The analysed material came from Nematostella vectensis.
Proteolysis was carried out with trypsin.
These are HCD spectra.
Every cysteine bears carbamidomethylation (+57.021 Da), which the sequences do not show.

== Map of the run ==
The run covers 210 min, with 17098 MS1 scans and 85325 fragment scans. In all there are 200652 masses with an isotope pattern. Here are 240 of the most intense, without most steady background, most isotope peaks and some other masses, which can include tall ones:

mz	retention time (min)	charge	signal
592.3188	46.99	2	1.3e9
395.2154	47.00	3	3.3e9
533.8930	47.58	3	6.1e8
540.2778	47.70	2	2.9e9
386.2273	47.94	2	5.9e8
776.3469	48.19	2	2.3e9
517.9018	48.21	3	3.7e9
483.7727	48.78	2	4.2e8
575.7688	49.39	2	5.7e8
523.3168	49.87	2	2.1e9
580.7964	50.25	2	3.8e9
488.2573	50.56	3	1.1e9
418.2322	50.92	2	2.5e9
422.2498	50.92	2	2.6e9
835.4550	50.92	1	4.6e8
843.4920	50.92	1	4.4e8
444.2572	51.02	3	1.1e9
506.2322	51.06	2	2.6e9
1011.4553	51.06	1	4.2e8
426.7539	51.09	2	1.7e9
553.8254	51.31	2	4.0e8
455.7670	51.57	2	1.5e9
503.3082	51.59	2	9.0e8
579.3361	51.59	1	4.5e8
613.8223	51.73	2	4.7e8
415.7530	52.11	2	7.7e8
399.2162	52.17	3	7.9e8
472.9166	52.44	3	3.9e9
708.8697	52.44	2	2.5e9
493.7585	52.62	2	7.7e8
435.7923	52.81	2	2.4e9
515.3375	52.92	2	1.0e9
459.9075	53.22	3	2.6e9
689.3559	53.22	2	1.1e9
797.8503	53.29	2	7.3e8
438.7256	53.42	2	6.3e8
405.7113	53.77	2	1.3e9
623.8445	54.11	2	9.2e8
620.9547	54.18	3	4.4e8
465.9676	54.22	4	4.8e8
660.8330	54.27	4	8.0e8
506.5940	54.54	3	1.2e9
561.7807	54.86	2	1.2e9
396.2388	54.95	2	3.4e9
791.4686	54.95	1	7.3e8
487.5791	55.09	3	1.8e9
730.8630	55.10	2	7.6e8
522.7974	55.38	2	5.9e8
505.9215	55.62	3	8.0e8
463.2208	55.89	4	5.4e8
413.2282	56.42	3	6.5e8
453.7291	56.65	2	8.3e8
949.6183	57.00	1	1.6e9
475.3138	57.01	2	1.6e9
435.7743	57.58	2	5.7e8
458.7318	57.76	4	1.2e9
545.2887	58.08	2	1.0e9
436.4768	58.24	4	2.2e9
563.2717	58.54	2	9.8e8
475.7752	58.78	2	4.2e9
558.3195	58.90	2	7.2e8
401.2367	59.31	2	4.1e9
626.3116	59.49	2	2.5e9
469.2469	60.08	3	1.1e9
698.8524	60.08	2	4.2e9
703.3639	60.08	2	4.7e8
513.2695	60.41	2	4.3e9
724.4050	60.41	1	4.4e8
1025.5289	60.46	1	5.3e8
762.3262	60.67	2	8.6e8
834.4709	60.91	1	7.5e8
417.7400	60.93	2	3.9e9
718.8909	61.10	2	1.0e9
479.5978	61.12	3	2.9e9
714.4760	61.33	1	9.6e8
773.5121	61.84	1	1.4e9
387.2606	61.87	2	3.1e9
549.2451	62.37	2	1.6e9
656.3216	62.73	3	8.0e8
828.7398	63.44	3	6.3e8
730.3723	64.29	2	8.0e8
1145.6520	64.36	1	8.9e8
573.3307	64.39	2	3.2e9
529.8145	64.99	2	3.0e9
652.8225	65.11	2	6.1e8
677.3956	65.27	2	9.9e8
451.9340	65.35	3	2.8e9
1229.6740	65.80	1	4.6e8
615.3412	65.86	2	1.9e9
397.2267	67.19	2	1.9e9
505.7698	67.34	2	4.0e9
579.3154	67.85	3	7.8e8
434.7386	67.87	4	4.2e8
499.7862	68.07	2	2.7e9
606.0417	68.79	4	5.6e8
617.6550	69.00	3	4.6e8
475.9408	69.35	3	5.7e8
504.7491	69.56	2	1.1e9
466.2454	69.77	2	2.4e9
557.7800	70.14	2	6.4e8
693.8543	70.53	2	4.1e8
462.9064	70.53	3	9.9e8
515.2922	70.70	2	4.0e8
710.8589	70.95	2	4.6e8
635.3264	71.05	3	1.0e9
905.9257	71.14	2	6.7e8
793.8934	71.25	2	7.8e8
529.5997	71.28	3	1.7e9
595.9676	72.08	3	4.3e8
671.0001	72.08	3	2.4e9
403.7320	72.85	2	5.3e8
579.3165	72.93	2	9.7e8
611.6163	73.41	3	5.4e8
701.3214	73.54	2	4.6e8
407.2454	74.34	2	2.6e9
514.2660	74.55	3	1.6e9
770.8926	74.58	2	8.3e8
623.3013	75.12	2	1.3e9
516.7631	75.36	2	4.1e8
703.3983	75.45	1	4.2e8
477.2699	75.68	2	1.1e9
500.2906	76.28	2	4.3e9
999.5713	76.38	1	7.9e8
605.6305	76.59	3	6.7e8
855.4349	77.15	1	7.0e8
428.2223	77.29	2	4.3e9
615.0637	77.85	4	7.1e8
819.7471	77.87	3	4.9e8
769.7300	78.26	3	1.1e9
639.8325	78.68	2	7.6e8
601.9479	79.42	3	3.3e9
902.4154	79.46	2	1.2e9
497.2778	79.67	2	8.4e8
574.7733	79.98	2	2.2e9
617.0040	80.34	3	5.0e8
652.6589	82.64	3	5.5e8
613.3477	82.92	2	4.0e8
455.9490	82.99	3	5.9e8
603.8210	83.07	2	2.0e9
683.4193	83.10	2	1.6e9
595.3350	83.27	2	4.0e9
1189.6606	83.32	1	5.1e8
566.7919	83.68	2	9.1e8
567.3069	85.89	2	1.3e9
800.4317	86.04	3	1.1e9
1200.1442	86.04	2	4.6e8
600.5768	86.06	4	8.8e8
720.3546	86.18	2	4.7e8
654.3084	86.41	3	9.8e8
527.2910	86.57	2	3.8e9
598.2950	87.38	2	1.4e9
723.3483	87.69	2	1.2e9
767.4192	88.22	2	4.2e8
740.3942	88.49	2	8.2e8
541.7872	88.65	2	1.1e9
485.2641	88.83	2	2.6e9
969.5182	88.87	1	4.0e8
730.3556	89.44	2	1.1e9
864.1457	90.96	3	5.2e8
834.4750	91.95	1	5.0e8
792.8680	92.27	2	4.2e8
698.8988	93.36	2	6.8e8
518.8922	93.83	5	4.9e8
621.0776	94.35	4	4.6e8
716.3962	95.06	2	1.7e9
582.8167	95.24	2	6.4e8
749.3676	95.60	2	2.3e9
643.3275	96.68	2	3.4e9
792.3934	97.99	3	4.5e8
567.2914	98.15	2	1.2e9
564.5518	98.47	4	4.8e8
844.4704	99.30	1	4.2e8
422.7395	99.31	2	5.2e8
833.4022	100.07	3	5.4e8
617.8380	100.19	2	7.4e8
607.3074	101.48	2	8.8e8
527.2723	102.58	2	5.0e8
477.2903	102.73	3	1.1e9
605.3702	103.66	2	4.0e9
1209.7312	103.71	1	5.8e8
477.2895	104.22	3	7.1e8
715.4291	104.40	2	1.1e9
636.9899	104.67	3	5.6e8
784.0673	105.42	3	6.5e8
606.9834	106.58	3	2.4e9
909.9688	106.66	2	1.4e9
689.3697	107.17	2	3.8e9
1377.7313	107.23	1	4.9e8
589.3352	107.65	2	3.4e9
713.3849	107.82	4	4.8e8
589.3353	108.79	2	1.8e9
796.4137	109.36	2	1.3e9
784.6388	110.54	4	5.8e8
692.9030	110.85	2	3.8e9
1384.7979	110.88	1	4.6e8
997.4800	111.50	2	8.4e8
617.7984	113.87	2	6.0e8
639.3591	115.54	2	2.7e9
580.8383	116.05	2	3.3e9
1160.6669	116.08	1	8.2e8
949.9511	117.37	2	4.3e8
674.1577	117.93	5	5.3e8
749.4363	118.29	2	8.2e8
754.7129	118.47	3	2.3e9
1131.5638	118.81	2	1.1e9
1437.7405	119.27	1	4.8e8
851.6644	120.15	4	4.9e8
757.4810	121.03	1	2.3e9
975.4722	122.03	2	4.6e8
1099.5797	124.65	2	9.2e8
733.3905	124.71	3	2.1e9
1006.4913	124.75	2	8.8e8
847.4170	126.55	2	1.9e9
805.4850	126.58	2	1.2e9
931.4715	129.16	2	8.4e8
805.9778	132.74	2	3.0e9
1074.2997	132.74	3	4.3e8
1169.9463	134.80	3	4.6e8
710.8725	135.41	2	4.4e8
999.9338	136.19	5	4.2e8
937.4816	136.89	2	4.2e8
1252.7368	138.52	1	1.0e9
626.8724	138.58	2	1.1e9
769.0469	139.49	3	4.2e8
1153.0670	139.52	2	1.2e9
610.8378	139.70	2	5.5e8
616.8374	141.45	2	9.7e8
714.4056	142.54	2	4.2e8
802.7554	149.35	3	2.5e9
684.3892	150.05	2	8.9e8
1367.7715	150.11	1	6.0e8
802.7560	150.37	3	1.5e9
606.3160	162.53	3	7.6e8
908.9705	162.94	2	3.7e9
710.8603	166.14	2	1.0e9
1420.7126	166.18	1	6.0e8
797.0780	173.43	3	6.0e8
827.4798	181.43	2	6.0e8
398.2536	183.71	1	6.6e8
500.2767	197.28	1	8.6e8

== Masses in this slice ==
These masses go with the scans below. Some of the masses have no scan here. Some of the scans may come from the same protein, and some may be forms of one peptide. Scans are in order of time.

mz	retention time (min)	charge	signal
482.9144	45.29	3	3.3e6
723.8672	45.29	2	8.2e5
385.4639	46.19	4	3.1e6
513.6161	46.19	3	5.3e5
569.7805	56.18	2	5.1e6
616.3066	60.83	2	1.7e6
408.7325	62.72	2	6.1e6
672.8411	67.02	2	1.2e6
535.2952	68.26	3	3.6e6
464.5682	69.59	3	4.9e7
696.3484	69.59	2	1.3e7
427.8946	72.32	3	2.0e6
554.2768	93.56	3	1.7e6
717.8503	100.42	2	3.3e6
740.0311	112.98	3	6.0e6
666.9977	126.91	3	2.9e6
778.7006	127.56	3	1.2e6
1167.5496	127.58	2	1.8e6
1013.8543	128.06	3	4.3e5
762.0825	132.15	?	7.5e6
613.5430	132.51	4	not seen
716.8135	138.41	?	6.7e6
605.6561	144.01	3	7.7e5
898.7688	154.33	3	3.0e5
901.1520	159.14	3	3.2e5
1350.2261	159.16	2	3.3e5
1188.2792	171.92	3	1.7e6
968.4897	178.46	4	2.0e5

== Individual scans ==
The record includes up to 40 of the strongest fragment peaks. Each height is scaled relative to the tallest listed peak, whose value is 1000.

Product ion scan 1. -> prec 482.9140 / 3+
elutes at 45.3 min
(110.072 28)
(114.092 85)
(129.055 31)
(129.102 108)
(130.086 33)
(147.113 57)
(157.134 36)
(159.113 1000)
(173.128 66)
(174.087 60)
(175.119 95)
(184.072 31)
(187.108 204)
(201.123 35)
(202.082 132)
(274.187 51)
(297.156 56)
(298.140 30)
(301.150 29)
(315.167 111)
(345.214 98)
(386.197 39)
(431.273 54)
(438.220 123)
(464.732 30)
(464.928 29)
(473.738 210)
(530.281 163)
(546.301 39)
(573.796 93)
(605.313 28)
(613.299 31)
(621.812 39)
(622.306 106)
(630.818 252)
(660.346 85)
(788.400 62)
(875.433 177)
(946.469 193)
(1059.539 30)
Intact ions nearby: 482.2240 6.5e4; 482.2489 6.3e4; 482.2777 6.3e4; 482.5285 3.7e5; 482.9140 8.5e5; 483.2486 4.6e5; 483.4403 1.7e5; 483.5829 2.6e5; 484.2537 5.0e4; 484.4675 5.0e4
Labelled peaks:
m/z 159.113: a2
m/z 630.818: y11++
m/z 473.738: y8++
m/z 187.108: b2
m/z 946.469: y8
m/z 875.433: y7
m/z 530.281: y9++
m/z 202.082: int. NS
m/z 438.220: y7++
m/z 315.167: int. NSL
m/z 622.306: y11-NH3++
m/z 175.119: y1
m/z 573.796: y10++
m/z 660.346: y5
m/z 173.128: int. SL-CO
m/z 788.400: y6
m/z 174.087: int. NS-CO
m/z 297.156: int. NSL-H2O
m/z 431.273: y3
m/z 621.812: y11-H2O++
m/z 546.301: y4
m/z 201.123: int. SL
m/z 184.072: int. NS-H2O
m/z 464.732: y8-H2O++
m/z 301.150: b3
Call: SVNSLASQNDQKR
Probability: 0.99
From: F-actin-capping protein subunit beta (capZ beta, I2G9C9)

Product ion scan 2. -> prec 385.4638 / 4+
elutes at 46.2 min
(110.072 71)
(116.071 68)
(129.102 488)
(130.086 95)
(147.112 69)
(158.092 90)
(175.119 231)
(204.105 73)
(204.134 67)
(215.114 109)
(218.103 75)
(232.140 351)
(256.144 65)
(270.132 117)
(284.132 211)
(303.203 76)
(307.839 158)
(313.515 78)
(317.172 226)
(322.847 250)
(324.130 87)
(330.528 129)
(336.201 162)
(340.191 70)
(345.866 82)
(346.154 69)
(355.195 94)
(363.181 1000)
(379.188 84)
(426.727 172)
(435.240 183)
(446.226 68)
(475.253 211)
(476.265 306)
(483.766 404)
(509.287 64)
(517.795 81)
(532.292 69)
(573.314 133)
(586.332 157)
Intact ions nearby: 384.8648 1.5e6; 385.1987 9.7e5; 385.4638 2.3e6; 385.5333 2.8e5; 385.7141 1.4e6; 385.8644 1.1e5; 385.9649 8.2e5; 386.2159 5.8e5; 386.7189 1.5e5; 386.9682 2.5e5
Labelled peaks:
m/z 363.181: y3
m/z 129.102: b2++
m/z 483.766: b8++
m/z 232.140: y2
m/z 476.265: y4
m/z 322.847: b8+++
m/z 175.119: y1
m/z 475.253: b8-NH3++
m/z 435.240: b7++
m/z 426.727: b7-NH3++
m/z 573.314: y5
m/z 215.114: y2-NH3
m/z 355.195: b9+++
m/z 158.092: y1-NH3
m/z 346.154: y3-NH3
m/z 532.292: b9++
Call: KKEEEKPPPLMGR
Probability: 0.99
From: Obg-like ATPase 1 (NEMVEDRAFT_v1g164749, A7S018)

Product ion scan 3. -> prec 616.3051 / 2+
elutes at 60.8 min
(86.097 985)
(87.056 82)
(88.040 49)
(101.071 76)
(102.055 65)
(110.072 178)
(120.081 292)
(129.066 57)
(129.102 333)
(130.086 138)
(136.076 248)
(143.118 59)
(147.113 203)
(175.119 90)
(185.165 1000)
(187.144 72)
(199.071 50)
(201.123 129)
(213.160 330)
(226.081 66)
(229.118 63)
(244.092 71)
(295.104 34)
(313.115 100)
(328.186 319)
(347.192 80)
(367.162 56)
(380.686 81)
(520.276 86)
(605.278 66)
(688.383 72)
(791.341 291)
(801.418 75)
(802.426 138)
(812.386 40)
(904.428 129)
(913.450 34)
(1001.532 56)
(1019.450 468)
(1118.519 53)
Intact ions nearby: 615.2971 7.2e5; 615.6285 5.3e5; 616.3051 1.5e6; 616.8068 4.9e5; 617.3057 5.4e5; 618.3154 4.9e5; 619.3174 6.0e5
Labelled peaks:
m/z 185.165: a2
m/z 86.097: Imm-L/I
m/z 1019.450: y9
m/z 129.102: y1-H2O
m/z 213.160: b2
m/z 328.186: b3
m/z 791.341: y7
m/z 147.113: y1
m/z 130.086: y1-NH3
m/z 904.428: y8
m/z 201.123: int. DL-CO
m/z 347.192: y3
m/z 605.278: y5
m/z 102.055: Imm-E
m/z 229.118: int. DL
m/z 1118.519: y10
m/z 88.040: Imm-D
Call: LVDLGEEEAEK
Probability: 0.99
From: Obg-like ATPase 1 (NEMVEDRAFT_v1g164749, A7S018)

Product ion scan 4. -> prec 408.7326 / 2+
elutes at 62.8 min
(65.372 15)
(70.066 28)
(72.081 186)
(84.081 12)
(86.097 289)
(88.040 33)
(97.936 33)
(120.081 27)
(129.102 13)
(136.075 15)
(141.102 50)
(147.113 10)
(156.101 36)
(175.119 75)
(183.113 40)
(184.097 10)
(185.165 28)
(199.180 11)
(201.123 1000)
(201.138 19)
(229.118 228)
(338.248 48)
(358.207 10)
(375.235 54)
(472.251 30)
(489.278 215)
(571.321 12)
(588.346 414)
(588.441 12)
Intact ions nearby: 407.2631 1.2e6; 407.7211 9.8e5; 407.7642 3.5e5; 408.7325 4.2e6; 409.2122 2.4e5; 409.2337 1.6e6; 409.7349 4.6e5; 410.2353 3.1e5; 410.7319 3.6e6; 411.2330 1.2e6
Labelled peaks:
m/z 201.123: a2
m/z 588.346: y5
m/z 86.097: Imm-L/I
m/z 229.118: b2
m/z 489.278: y4
m/z 72.081: Imm-V
m/z 175.119: y1
m/z 375.235: y3
m/z 88.040: a1
m/z 472.251: y4-NH3
m/z 571.321: y5-NH3
m/z 358.207: y3-NH3
Call: DIVNSLR
Probability: 0.95
From: F-actin-capping protein subunit beta (capZ beta, I2G9C9)

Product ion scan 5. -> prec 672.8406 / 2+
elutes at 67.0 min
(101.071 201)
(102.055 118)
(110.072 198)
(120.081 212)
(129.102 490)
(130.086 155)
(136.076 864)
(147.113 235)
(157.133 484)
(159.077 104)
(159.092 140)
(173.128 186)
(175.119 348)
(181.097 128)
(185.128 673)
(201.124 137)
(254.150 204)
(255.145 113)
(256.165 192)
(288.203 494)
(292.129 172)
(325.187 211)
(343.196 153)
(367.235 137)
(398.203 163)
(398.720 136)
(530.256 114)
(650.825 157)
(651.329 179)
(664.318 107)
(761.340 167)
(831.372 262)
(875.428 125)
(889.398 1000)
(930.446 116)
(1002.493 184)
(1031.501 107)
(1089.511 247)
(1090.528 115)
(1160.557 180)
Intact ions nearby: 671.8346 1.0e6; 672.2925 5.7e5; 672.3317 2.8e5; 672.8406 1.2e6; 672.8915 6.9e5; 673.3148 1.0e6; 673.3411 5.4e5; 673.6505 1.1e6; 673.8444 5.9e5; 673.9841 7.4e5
Labelled peaks:
m/z 889.398: y8
m/z 185.128: b2
m/z 288.203: y2
m/z 157.133: a2
m/z 175.119: y1
m/z 1089.511: y10
m/z 325.187: b4-H2O
m/z 256.165: b3
m/z 173.128: int. SL-CO
m/z 1002.493: y9
m/z 1160.557: y11
m/z 761.340: y6
m/z 343.196: b4
m/z 201.124: int. SL
m/z 102.055: Imm-E
m/z 159.077: int. AS
Call: ALASLGANDEDIR
Probability: 0.99
From: Armadillo repeat-containing protein 8 (NEMVEDRAFT_v1g162089, A7RRY8)

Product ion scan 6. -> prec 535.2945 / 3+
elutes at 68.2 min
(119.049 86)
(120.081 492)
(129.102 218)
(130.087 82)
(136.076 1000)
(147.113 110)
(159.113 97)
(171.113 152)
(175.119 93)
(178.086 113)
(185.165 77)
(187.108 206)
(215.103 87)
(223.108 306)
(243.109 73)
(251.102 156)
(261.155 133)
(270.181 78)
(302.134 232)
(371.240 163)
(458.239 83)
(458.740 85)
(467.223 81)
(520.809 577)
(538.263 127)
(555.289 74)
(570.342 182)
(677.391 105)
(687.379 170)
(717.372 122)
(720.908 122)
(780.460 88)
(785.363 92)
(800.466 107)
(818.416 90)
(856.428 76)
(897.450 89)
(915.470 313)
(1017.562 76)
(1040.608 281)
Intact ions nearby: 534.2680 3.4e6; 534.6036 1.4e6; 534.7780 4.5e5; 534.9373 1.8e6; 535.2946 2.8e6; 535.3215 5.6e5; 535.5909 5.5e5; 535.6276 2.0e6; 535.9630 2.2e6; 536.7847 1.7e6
Labelled peaks:
m/z 136.076: Imm-Y
m/z 520.809: y9++
m/z 223.108: a2
m/z 1040.608: y9
m/z 302.134: int. SVD
m/z 129.102: y1-H2O
m/z 187.108: int. SV
m/z 570.342: y10++
m/z 251.102: b2
m/z 261.155: y2
m/z 720.908: y13++
m/z 147.113: y1
m/z 677.391: y12++
m/z 159.113: int. SV-CO
m/z 215.103: int. VD
m/z 130.087: y1-NH3
Call: YSVDVPLDKQVVNK
Probability: 0.90
From: 60S ribosomal protein L27 (NEMVEDRAFT_v1g234712, A7S072)

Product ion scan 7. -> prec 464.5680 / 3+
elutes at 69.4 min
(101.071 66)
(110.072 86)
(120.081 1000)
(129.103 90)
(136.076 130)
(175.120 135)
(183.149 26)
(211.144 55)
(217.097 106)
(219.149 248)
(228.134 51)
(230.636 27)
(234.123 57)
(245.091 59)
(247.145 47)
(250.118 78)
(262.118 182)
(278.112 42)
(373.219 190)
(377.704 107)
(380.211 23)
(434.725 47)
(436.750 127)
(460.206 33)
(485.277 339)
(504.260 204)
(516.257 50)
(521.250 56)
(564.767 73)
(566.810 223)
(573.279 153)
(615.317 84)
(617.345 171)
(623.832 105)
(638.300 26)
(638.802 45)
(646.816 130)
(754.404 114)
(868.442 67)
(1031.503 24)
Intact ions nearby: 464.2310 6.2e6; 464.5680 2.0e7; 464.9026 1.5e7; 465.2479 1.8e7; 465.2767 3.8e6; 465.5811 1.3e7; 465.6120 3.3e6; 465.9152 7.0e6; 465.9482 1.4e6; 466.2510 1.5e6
Labelled peaks:
m/z 120.081: Imm-F
m/z 219.149: a2
m/z 504.260: y4
m/z 373.219: y3
m/z 262.118: int. FN
m/z 617.345: y5
m/z 573.279: y9++
m/z 175.120: y1
m/z 136.076: Imm-Y
m/z 646.816: y10++
m/z 754.404: y6
m/z 377.704: y6++
m/z 110.072: Imm-H
m/z 250.118: int. NY-CO
m/z 564.767: y9-NH3++
m/z 868.442: y7
m/z 234.123: int. FN-CO
m/z 516.257: y8++
m/z 434.725: y7++
m/z 247.145: b2
m/z 278.112: int. NY
m/z 638.300: b5
m/z 1031.503: y8
Call: VFNYNHLMPTR
Probability: 0.99
From: 60S ribosomal protein L27 (NEMVEDRAFT_v1g234712, A7S072)

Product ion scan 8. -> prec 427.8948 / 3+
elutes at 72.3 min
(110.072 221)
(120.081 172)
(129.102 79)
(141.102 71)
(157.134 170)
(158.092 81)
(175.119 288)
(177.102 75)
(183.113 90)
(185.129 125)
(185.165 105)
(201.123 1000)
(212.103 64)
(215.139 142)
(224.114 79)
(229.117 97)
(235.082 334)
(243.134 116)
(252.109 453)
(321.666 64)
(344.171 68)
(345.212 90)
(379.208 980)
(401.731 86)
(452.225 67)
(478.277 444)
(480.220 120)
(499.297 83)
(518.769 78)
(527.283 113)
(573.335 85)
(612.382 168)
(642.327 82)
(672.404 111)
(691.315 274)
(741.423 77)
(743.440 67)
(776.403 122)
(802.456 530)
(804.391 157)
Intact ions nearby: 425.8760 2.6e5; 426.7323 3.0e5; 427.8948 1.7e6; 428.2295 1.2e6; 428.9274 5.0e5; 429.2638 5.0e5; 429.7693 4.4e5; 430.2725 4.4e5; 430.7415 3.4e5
Labelled peaks:
m/z 201.123: a2
m/z 379.208: y3
m/z 802.456: y7
m/z 252.109: int. NH
m/z 478.277: y4
m/z 175.119: y1
m/z 691.315: b6
m/z 110.072: Imm-H
m/z 120.081: Imm-F
m/z 804.391: b7
m/z 776.403: a7
m/z 480.220: b4
m/z 527.283: y9++
m/z 229.117: b2
m/z 401.731: y7++
m/z 158.092: y1-NH3
m/z 224.114: int. NH-CO
m/z 518.769: y9-NH3++
m/z 452.225: a4
m/z 212.103: int. PN
Call: DLNHPNIVGFR
Probability: 0.99
From: Protein kinase domain-containing protein (NEMVEDRAFT_v1g114199, A7SDK2)

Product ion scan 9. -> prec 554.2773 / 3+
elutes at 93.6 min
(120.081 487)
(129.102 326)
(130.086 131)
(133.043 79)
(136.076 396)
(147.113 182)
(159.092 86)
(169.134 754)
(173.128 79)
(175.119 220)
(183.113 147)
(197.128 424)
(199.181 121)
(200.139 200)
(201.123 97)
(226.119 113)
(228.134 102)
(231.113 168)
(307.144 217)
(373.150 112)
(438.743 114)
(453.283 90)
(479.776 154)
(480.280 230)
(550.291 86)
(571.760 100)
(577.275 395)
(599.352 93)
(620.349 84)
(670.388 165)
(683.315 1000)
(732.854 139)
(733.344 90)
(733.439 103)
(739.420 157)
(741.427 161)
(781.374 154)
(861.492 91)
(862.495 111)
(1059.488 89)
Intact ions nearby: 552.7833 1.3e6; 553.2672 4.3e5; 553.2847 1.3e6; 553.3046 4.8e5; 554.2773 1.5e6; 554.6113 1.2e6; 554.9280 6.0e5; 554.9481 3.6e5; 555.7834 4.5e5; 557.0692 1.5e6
Labelled peaks:
m/z 683.315: y10++
m/z 169.134: a2
m/z 120.081: Imm-F
m/z 197.128: b2
m/z 577.275: y8++
m/z 129.102: y1-H2O
m/z 307.144: y2
m/z 147.113: y1
m/z 781.374: y12++
m/z 732.854: y11++
m/z 130.086: y1-NH3
m/z 159.092: Imm-W
m/z 133.043: Imm-C(cam)
Call: VPVPDERWDFLCK
Probability: 0.99
From: Obg-like ATPase 1 (NEMVEDRAFT_v1g164749, A7S018)

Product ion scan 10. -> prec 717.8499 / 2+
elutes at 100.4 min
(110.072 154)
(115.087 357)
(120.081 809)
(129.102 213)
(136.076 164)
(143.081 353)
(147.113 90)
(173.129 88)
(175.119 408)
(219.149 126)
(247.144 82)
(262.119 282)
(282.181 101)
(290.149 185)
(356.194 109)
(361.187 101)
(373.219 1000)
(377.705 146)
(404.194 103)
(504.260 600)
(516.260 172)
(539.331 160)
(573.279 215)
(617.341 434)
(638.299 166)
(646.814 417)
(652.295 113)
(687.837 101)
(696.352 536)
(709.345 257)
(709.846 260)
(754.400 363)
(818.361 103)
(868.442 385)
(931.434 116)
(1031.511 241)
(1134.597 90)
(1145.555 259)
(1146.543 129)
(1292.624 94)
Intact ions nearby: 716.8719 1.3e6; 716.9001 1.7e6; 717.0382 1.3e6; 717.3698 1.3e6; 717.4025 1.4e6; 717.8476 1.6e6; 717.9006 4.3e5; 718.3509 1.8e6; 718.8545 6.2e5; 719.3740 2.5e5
Relative to scan 7, this peptide measures about 43.00 Da heavier. Shared peaks include that scan's y5, y6, y6++, y7, y8, y8++, y9++ and y10++. Moved by the same mass: that scan's b2 to 290.149.
Labelled peaks:
m/z 373.219: y3
m/z 120.081: Imm-F
m/z 504.260: y4
m/z 617.341: y5
m/z 646.814: y10++
m/z 175.119: y1
m/z 868.442: y7
m/z 754.400: y6
m/z 115.087: a1
m/z 143.081: b1
m/z 262.119: int. FN
m/z 709.846: prec-NH3++ isotope
m/z 1145.555: y9
m/z 709.345: prec-NH3++
m/z 1031.511: y8
m/z 573.279: y9++
m/z 290.149: b2
m/z 516.260: y8++
m/z 638.299: y10-NH3++
m/z 136.076: Imm-Y
m/z 110.072: Imm-H
m/z 377.705: y6++
m/z 931.434: b7
m/z 356.194: y3-NH3
m/z 404.194: b3
m/z 818.361: b6
m/z 1292.624: y10
Call: (+43.01)-VFNYNHLMPTR
Probability: 0.90
From: 60S ribosomal protein L27 (NEMVEDRAFT_v1g234712, A7S072)

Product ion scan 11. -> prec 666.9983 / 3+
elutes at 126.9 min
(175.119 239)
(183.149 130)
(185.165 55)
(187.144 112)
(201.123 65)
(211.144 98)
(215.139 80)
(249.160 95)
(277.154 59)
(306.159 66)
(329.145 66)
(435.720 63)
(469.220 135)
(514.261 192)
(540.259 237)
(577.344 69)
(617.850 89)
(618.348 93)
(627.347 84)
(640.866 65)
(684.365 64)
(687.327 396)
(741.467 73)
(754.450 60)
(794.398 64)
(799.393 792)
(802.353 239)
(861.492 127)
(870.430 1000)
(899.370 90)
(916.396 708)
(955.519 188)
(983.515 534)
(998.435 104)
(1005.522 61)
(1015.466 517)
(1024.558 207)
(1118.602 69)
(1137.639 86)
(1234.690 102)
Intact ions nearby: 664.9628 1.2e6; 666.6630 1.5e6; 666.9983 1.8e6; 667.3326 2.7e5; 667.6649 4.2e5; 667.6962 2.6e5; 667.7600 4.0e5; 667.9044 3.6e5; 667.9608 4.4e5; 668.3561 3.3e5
Labelled peaks: none
Call: unknown

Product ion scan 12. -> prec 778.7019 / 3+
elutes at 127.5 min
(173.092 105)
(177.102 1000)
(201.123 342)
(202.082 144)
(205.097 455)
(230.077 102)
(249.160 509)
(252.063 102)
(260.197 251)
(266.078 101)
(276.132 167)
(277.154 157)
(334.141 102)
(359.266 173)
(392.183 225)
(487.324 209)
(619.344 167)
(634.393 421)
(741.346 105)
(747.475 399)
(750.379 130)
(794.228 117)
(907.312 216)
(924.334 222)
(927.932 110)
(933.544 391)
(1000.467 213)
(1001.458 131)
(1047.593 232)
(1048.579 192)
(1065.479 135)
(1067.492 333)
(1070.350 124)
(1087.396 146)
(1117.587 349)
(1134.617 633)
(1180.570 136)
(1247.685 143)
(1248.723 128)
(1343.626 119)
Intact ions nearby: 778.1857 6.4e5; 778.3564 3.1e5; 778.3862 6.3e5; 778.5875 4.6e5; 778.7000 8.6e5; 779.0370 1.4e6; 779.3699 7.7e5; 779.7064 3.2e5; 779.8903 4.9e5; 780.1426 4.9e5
Labelled peaks:
m/z 1134.617: y10
m/z 249.160: a2
m/z 634.393: y5
m/z 747.475: y6
m/z 933.544: y8
m/z 1117.587: y10-NH3
m/z 201.123: int. IS
m/z 260.197: y2
m/z 1047.593: y9
m/z 392.183: b3
m/z 924.334: b8
m/z 907.312: b8-NH3
m/z 487.324: y4
m/z 359.266: y3
m/z 276.132: int. FQ
m/z 277.154: b2
m/z 1087.396: b9
m/z 202.082: int. SN
m/z 1247.685: y11
m/z 230.077: int. DN
Call: IYDMDNDGYISNGELFQVLK
Probability: 0.99
From: Protein phosphatase 3 (Formerly 2B), regulatory subunit B (calcineurin B, A7RJ82)

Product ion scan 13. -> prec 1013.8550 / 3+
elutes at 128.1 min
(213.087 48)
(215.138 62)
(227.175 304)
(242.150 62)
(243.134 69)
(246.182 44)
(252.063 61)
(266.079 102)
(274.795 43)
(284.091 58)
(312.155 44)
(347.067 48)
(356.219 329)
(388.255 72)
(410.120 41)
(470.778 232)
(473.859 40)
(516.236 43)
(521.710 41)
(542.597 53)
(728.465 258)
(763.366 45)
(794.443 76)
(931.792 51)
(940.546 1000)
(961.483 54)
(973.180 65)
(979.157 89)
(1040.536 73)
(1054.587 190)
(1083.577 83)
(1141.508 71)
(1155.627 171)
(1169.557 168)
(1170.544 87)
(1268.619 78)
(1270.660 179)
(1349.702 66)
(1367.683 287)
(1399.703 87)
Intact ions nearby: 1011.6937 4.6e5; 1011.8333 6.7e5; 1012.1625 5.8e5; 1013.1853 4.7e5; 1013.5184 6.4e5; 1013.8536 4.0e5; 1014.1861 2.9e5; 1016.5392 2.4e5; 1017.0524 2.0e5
Labelled peaks:
m/z 940.546: y9
m/z 356.219: b3
m/z 227.175: b2
m/z 1367.683: b12
m/z 728.465: y7
m/z 470.778: y9++
m/z 1054.587: y10
m/z 1270.660: y12
m/z 1155.627: y11
m/z 1169.557: b10
m/z 1399.703: y13
m/z 1268.619: b11
m/z 388.255: y4
m/z 243.134: int. IE
m/z 242.150: int. QL
m/z 215.138: int. IE-CO
m/z 213.087: int. PD
m/z 312.155: int. PDV
m/z 246.182: y2
Call: IIELESTMDHVVTGLEDTNPDVQLAAVK picked at isotope +2
Probability: 0.90
From: Armadillo repeat-containing protein 8 (NEMVEDRAFT_v1g162089, A7RRY8)

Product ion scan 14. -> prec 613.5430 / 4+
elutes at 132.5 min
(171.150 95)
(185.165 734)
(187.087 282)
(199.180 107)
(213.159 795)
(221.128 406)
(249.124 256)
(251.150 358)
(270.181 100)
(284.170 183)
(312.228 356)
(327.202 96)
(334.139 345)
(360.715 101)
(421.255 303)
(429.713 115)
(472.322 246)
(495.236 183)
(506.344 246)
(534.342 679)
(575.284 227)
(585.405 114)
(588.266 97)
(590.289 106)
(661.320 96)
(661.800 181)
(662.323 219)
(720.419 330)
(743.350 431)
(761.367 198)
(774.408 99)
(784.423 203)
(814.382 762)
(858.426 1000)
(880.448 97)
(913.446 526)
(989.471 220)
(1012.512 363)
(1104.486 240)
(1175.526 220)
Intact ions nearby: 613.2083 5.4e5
Labelled peaks:
m/z 858.426: y6
m/z 534.342: b5
m/z 221.128: int. FT-CO
m/z 251.150: b2
m/z 334.139: int. FAD
m/z 720.419: b6
m/z 421.255: b4
m/z 249.124: int. FT
m/z 506.344: a5
m/z 1104.486: y8
m/z 575.284: y4
m/z 989.471: y7
m/z 1175.526: y9
m/z 761.367: y5
m/z 495.236: y7++
m/z 284.170: y2
m/z 661.800: y10++
m/z 429.713: y6++
m/z 360.715: b6++
m/z 588.266: y9++
m/z 880.448: b7
Call: HLLGLWCFTFADMPWYQHK picked at isotope +1
Probability: 0.99
From: Regulator of microtubule dynamics protein 1 (NEMVEDRAFT_v1g129440, A7SS47)

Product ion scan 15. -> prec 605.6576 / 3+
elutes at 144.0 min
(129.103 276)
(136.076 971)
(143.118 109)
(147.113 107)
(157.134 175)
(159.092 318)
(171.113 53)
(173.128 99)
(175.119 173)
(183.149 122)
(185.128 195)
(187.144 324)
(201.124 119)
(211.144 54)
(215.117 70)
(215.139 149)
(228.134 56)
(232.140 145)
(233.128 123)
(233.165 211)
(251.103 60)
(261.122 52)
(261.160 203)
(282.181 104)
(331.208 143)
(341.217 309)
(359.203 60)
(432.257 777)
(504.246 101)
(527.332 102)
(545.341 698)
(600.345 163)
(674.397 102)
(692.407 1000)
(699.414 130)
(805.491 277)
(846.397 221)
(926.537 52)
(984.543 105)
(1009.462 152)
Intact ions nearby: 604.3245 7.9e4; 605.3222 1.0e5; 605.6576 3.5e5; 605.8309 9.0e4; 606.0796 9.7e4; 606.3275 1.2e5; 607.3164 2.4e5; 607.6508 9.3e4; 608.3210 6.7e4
Labelled peaks: none
Call: none found

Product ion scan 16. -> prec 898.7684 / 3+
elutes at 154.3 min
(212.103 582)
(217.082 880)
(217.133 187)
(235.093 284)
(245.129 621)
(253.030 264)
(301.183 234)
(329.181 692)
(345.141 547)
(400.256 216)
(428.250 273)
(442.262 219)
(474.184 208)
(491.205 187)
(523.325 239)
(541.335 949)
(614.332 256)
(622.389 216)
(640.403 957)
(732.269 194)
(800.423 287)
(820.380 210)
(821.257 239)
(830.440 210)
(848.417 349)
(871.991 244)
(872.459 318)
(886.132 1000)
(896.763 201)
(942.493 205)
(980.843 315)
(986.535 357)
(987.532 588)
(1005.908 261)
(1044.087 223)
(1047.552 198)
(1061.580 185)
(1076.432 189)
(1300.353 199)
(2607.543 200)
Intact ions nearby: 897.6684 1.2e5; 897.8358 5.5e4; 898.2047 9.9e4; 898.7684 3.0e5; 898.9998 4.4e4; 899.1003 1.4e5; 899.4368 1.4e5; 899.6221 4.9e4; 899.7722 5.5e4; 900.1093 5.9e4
Labelled peaks:
m/z 640.403: b7
m/z 541.335: b6
m/z 217.082: y2-H2O
m/z 329.181: b4
m/z 245.129: int. PF
m/z 212.103: b3-H2O
m/z 345.141: y3-H2O
m/z 848.417: y7
m/z 800.423: b8
m/z 235.093: y2
m/z 428.250: b5
m/z 614.332: int. PFIQQ
m/z 523.325: b6-H2O
m/z 400.256: a5
m/z 622.389: b7-H2O
m/z 474.184: y4-NH3
m/z 491.205: y4
m/z 217.133: int. PF-CO
Call: GTAVVLVCPMDGM(+15.99)EAIANPFIQQES picked at isotope +1
Probability: 0.45
Alternatives: GTAVVLVCPM(+15.99)DGMEAIANPFIQQES picked at isotope +1, 0.40
The fragments leave the site open.
From: U6 snRNA-associated Sm-like protein LSm7 (NEMVEDRAFT_v1g243034, A7S5M5)

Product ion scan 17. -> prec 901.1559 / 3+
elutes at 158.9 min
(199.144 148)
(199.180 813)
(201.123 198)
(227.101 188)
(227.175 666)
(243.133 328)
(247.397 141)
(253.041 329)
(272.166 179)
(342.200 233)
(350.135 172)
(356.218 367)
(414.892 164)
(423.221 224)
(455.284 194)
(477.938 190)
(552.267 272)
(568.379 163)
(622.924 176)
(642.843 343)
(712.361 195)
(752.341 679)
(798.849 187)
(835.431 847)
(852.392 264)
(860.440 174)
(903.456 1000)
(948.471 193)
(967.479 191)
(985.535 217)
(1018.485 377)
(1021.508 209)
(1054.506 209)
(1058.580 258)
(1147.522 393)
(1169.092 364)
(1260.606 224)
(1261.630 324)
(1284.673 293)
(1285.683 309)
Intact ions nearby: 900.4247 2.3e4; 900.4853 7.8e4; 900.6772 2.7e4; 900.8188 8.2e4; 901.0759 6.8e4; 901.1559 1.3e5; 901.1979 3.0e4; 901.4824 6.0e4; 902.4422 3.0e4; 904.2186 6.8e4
Labelled peaks:
m/z 903.456: y8
m/z 199.180: a2
m/z 227.175: b2
m/z 1147.522: y10
m/z 1018.485: y9
m/z 356.218: b3
m/z 1284.673: y23-NH3++
m/z 342.200: int. LEV
m/z 1260.606: y11
m/z 455.284: b4
m/z 568.379: b5
Call: ILEVLGPTQLFNLLEDPDTNVVMK picked at isotope +3
Probability: 0.90
From: Armadillo repeat-containing protein 8 (NEMVEDRAFT_v1g162089, A7RRY8)

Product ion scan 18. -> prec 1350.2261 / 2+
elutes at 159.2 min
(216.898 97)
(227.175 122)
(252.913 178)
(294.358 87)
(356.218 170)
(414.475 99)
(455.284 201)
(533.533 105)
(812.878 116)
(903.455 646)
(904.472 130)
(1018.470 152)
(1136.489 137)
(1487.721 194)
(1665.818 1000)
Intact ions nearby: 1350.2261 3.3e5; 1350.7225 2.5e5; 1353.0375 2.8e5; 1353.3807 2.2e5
Labelled peaks:
m/z 903.455: y8
m/z 455.284: b4
m/z 1487.721: y13
m/z 356.218: b3
m/z 1018.470: y9
m/z 227.175: b2
Call: ILEVLGPTQLFNLLEDPDTNVVMK picked at isotope +1
Probability: 0.90
From: Armadillo repeat-containing protein 8 (NEMVEDRAFT_v1g162089, A7RRY8)

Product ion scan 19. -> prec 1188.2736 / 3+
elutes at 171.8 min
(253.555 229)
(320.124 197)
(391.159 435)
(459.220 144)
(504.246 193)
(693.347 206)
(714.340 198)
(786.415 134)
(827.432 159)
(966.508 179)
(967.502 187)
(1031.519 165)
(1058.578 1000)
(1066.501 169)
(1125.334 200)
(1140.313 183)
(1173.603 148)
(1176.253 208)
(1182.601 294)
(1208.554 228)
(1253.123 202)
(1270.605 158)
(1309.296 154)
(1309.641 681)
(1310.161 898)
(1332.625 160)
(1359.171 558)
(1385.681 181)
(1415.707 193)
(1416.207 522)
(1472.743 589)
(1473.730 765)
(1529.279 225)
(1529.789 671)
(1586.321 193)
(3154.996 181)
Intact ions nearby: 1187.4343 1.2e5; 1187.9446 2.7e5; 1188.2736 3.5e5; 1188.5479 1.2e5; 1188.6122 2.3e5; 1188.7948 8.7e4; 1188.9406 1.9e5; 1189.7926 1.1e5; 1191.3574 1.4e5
Labelled peaks:
m/z 1058.578: y9
m/z 1309.641: y22++
m/z 1529.789: y26++ isotope
m/z 1472.743: y25++
m/z 1359.171: y23++
m/z 1416.207: y24++ isotope
m/z 391.159: b4
m/z 1529.279: y26++
m/z 693.347: y12++
m/z 1253.123: y21++
m/z 714.340: b7-NH3
m/z 320.124: b3
m/z 504.246: b5
m/z 1415.707: y24++
m/z 1385.681: y12
m/z 1031.519: y17++
m/z 827.432: b8-NH3
m/z 1270.605: y11-H2O
m/z 1173.603: y10
Call: GFDALLNLVLDNTIEYLRDPDDPLKLSDETR picked at isotope +2
Probability: 0.80
Alternatives: GFDALLN(+0.98)LVLDNTIEYLRDPDDPLKLSDETR picked at isotope +1, 0.05
Deamidation and a 13C precursor both add about 1 Da.
From: U6 snRNA-associated Sm-like protein LSm7 (NEMVEDRAFT_v1g243034, A7S5M5)

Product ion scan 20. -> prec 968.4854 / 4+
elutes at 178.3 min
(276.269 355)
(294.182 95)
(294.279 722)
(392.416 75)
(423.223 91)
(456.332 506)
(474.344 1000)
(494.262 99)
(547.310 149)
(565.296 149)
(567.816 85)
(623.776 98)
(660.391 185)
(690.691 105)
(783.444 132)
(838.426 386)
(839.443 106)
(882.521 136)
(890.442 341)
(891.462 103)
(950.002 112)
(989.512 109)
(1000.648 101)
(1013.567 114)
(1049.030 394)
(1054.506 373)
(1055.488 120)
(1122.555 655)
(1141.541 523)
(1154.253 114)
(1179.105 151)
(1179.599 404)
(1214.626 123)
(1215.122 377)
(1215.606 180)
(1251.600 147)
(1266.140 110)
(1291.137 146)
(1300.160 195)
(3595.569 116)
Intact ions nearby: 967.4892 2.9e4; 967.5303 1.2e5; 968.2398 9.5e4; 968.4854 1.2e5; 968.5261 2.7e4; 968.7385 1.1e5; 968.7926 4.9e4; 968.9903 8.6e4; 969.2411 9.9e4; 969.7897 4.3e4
Labelled peaks: none
Call: not identified

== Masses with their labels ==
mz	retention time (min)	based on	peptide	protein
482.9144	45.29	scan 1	SVNSLASQNDQKR	capZ beta
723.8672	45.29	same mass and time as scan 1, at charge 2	SVNSLASQNDQKR	capZ beta
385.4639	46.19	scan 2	KKEEEKPPPLMGR	Obg-like ATPase 1 (A7S018)
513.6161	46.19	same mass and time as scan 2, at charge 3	KKEEEKPPPLMGR	Obg-like ATPase 1 (A7S018)
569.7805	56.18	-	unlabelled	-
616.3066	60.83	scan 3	LVDLGEEEAEK	Obg-like ATPase 1 (A7S018)
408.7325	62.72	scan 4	DIVNSLR	capZ beta
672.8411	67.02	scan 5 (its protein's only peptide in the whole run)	ALASLGANDEDIR	Armadillo repeat-containing protein 8 (A7RRY8) (rests on one peptide)
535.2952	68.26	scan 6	YSVDVPLDKQVVNK	60S ribosomal protein L27 (A7S072)
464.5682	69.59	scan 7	VFNYNHLMPTR	60S ribosomal protein L27 (A7S072)
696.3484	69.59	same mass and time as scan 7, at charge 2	VFNYNHLMPTR	60S ribosomal protein L27 (A7S072)
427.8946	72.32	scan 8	DLNHPNIVGFR	Protein kinase domain-containing protein (A7SDK2)
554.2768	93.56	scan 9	VPVPDERWDFLCK	Obg-like ATPase 1 (A7S018)
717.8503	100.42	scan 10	(+43.01)-VFNYNHLMPTR	60S ribosomal protein L27 (A7S072)
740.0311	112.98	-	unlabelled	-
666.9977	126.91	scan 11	unlabelled	-
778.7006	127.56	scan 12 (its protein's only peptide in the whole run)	IYDMDNDGYISNGELFQVLK	calcineurin B (rests on one peptide)
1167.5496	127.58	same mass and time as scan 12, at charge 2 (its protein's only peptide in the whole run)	IYDMDNDGYISNGELFQVLK	calcineurin B (rests on one peptide)
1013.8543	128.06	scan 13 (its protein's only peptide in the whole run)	IIELESTMDHVVTGLEDTNPDVQLAAVK picked at isotope +2	Armadillo repeat-containing protein 8 (A7RRY8) (rests on one peptide)
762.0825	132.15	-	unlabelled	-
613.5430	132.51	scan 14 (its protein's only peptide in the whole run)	HLLGLWCFTFADMPWYQHK picked at isotope +1	Regulator of microtubule dynamics protein 1 (A7SS47) (rests on one peptide)
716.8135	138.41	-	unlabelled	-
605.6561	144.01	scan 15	unlabelled	-
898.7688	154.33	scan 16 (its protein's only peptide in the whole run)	GTAVVLVCPMDGM(+15.99)EAIANPFIQQES picked at isotope +1 (site uncertain)	U6 snRNA-associated Sm-like protein LSm7 (A7S5M5) (rests on one peptide)
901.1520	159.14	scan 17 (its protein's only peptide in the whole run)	ILEVLGPTQLFNLLEDPDTNVVMK picked at isotope +3	Armadillo repeat-containing protein 8 (A7RRY8) (rests on one peptide)
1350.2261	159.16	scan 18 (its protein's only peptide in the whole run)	ILEVLGPTQLFNLLEDPDTNVVMK picked at isotope +1	Armadillo repeat-containing protein 8 (A7RRY8) (rests on one peptide)
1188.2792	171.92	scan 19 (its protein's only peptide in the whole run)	GFDALLNLVLDNTIEYLRDPDDPLKLSDETR picked at isotope +2 (uncertain)	U6 snRNA-associated Sm-like protein LSm7 (A7S5M5) (rests on one peptide)
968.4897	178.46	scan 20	unlabelled	-

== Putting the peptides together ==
- Scans 1 and 4: 2 peptides of F-actin-capping protein subunit beta (capZ beta, I2G9C9). These scans cover residues 238-257 of its 271 residues.
- Scans 2, 3 and 9: 3 peptides of Obg-like ATPase 1 (NEMVEDRAFT_v1g164749, A7S018). These scans cover residues 5-17, 57-69 and 263-273 of its 392 residues.
- Scans 5, 13, 17 and 18: 3 peptides of Armadillo repeat-containing protein 8 (NEMVEDRAFT_v1g162089, A7RRY8). These scans cover residues 309-321, 324-351 and 452-475 of its 503 residues.
- Scans 6, 7 and 10: 2 peptides of 60S ribosomal protein L27 (NEMVEDRAFT_v1g234712, A7S072). These scans cover residues 74-98 of its 136 residues.
- Scans 16 and 19: 2 peptides of U6 snRNA-associated Sm-like protein LSm7 (NEMVEDRAFT_v1g243034, A7S5M5). These scans cover residues 39-69 and 78-102 of its 102 residues.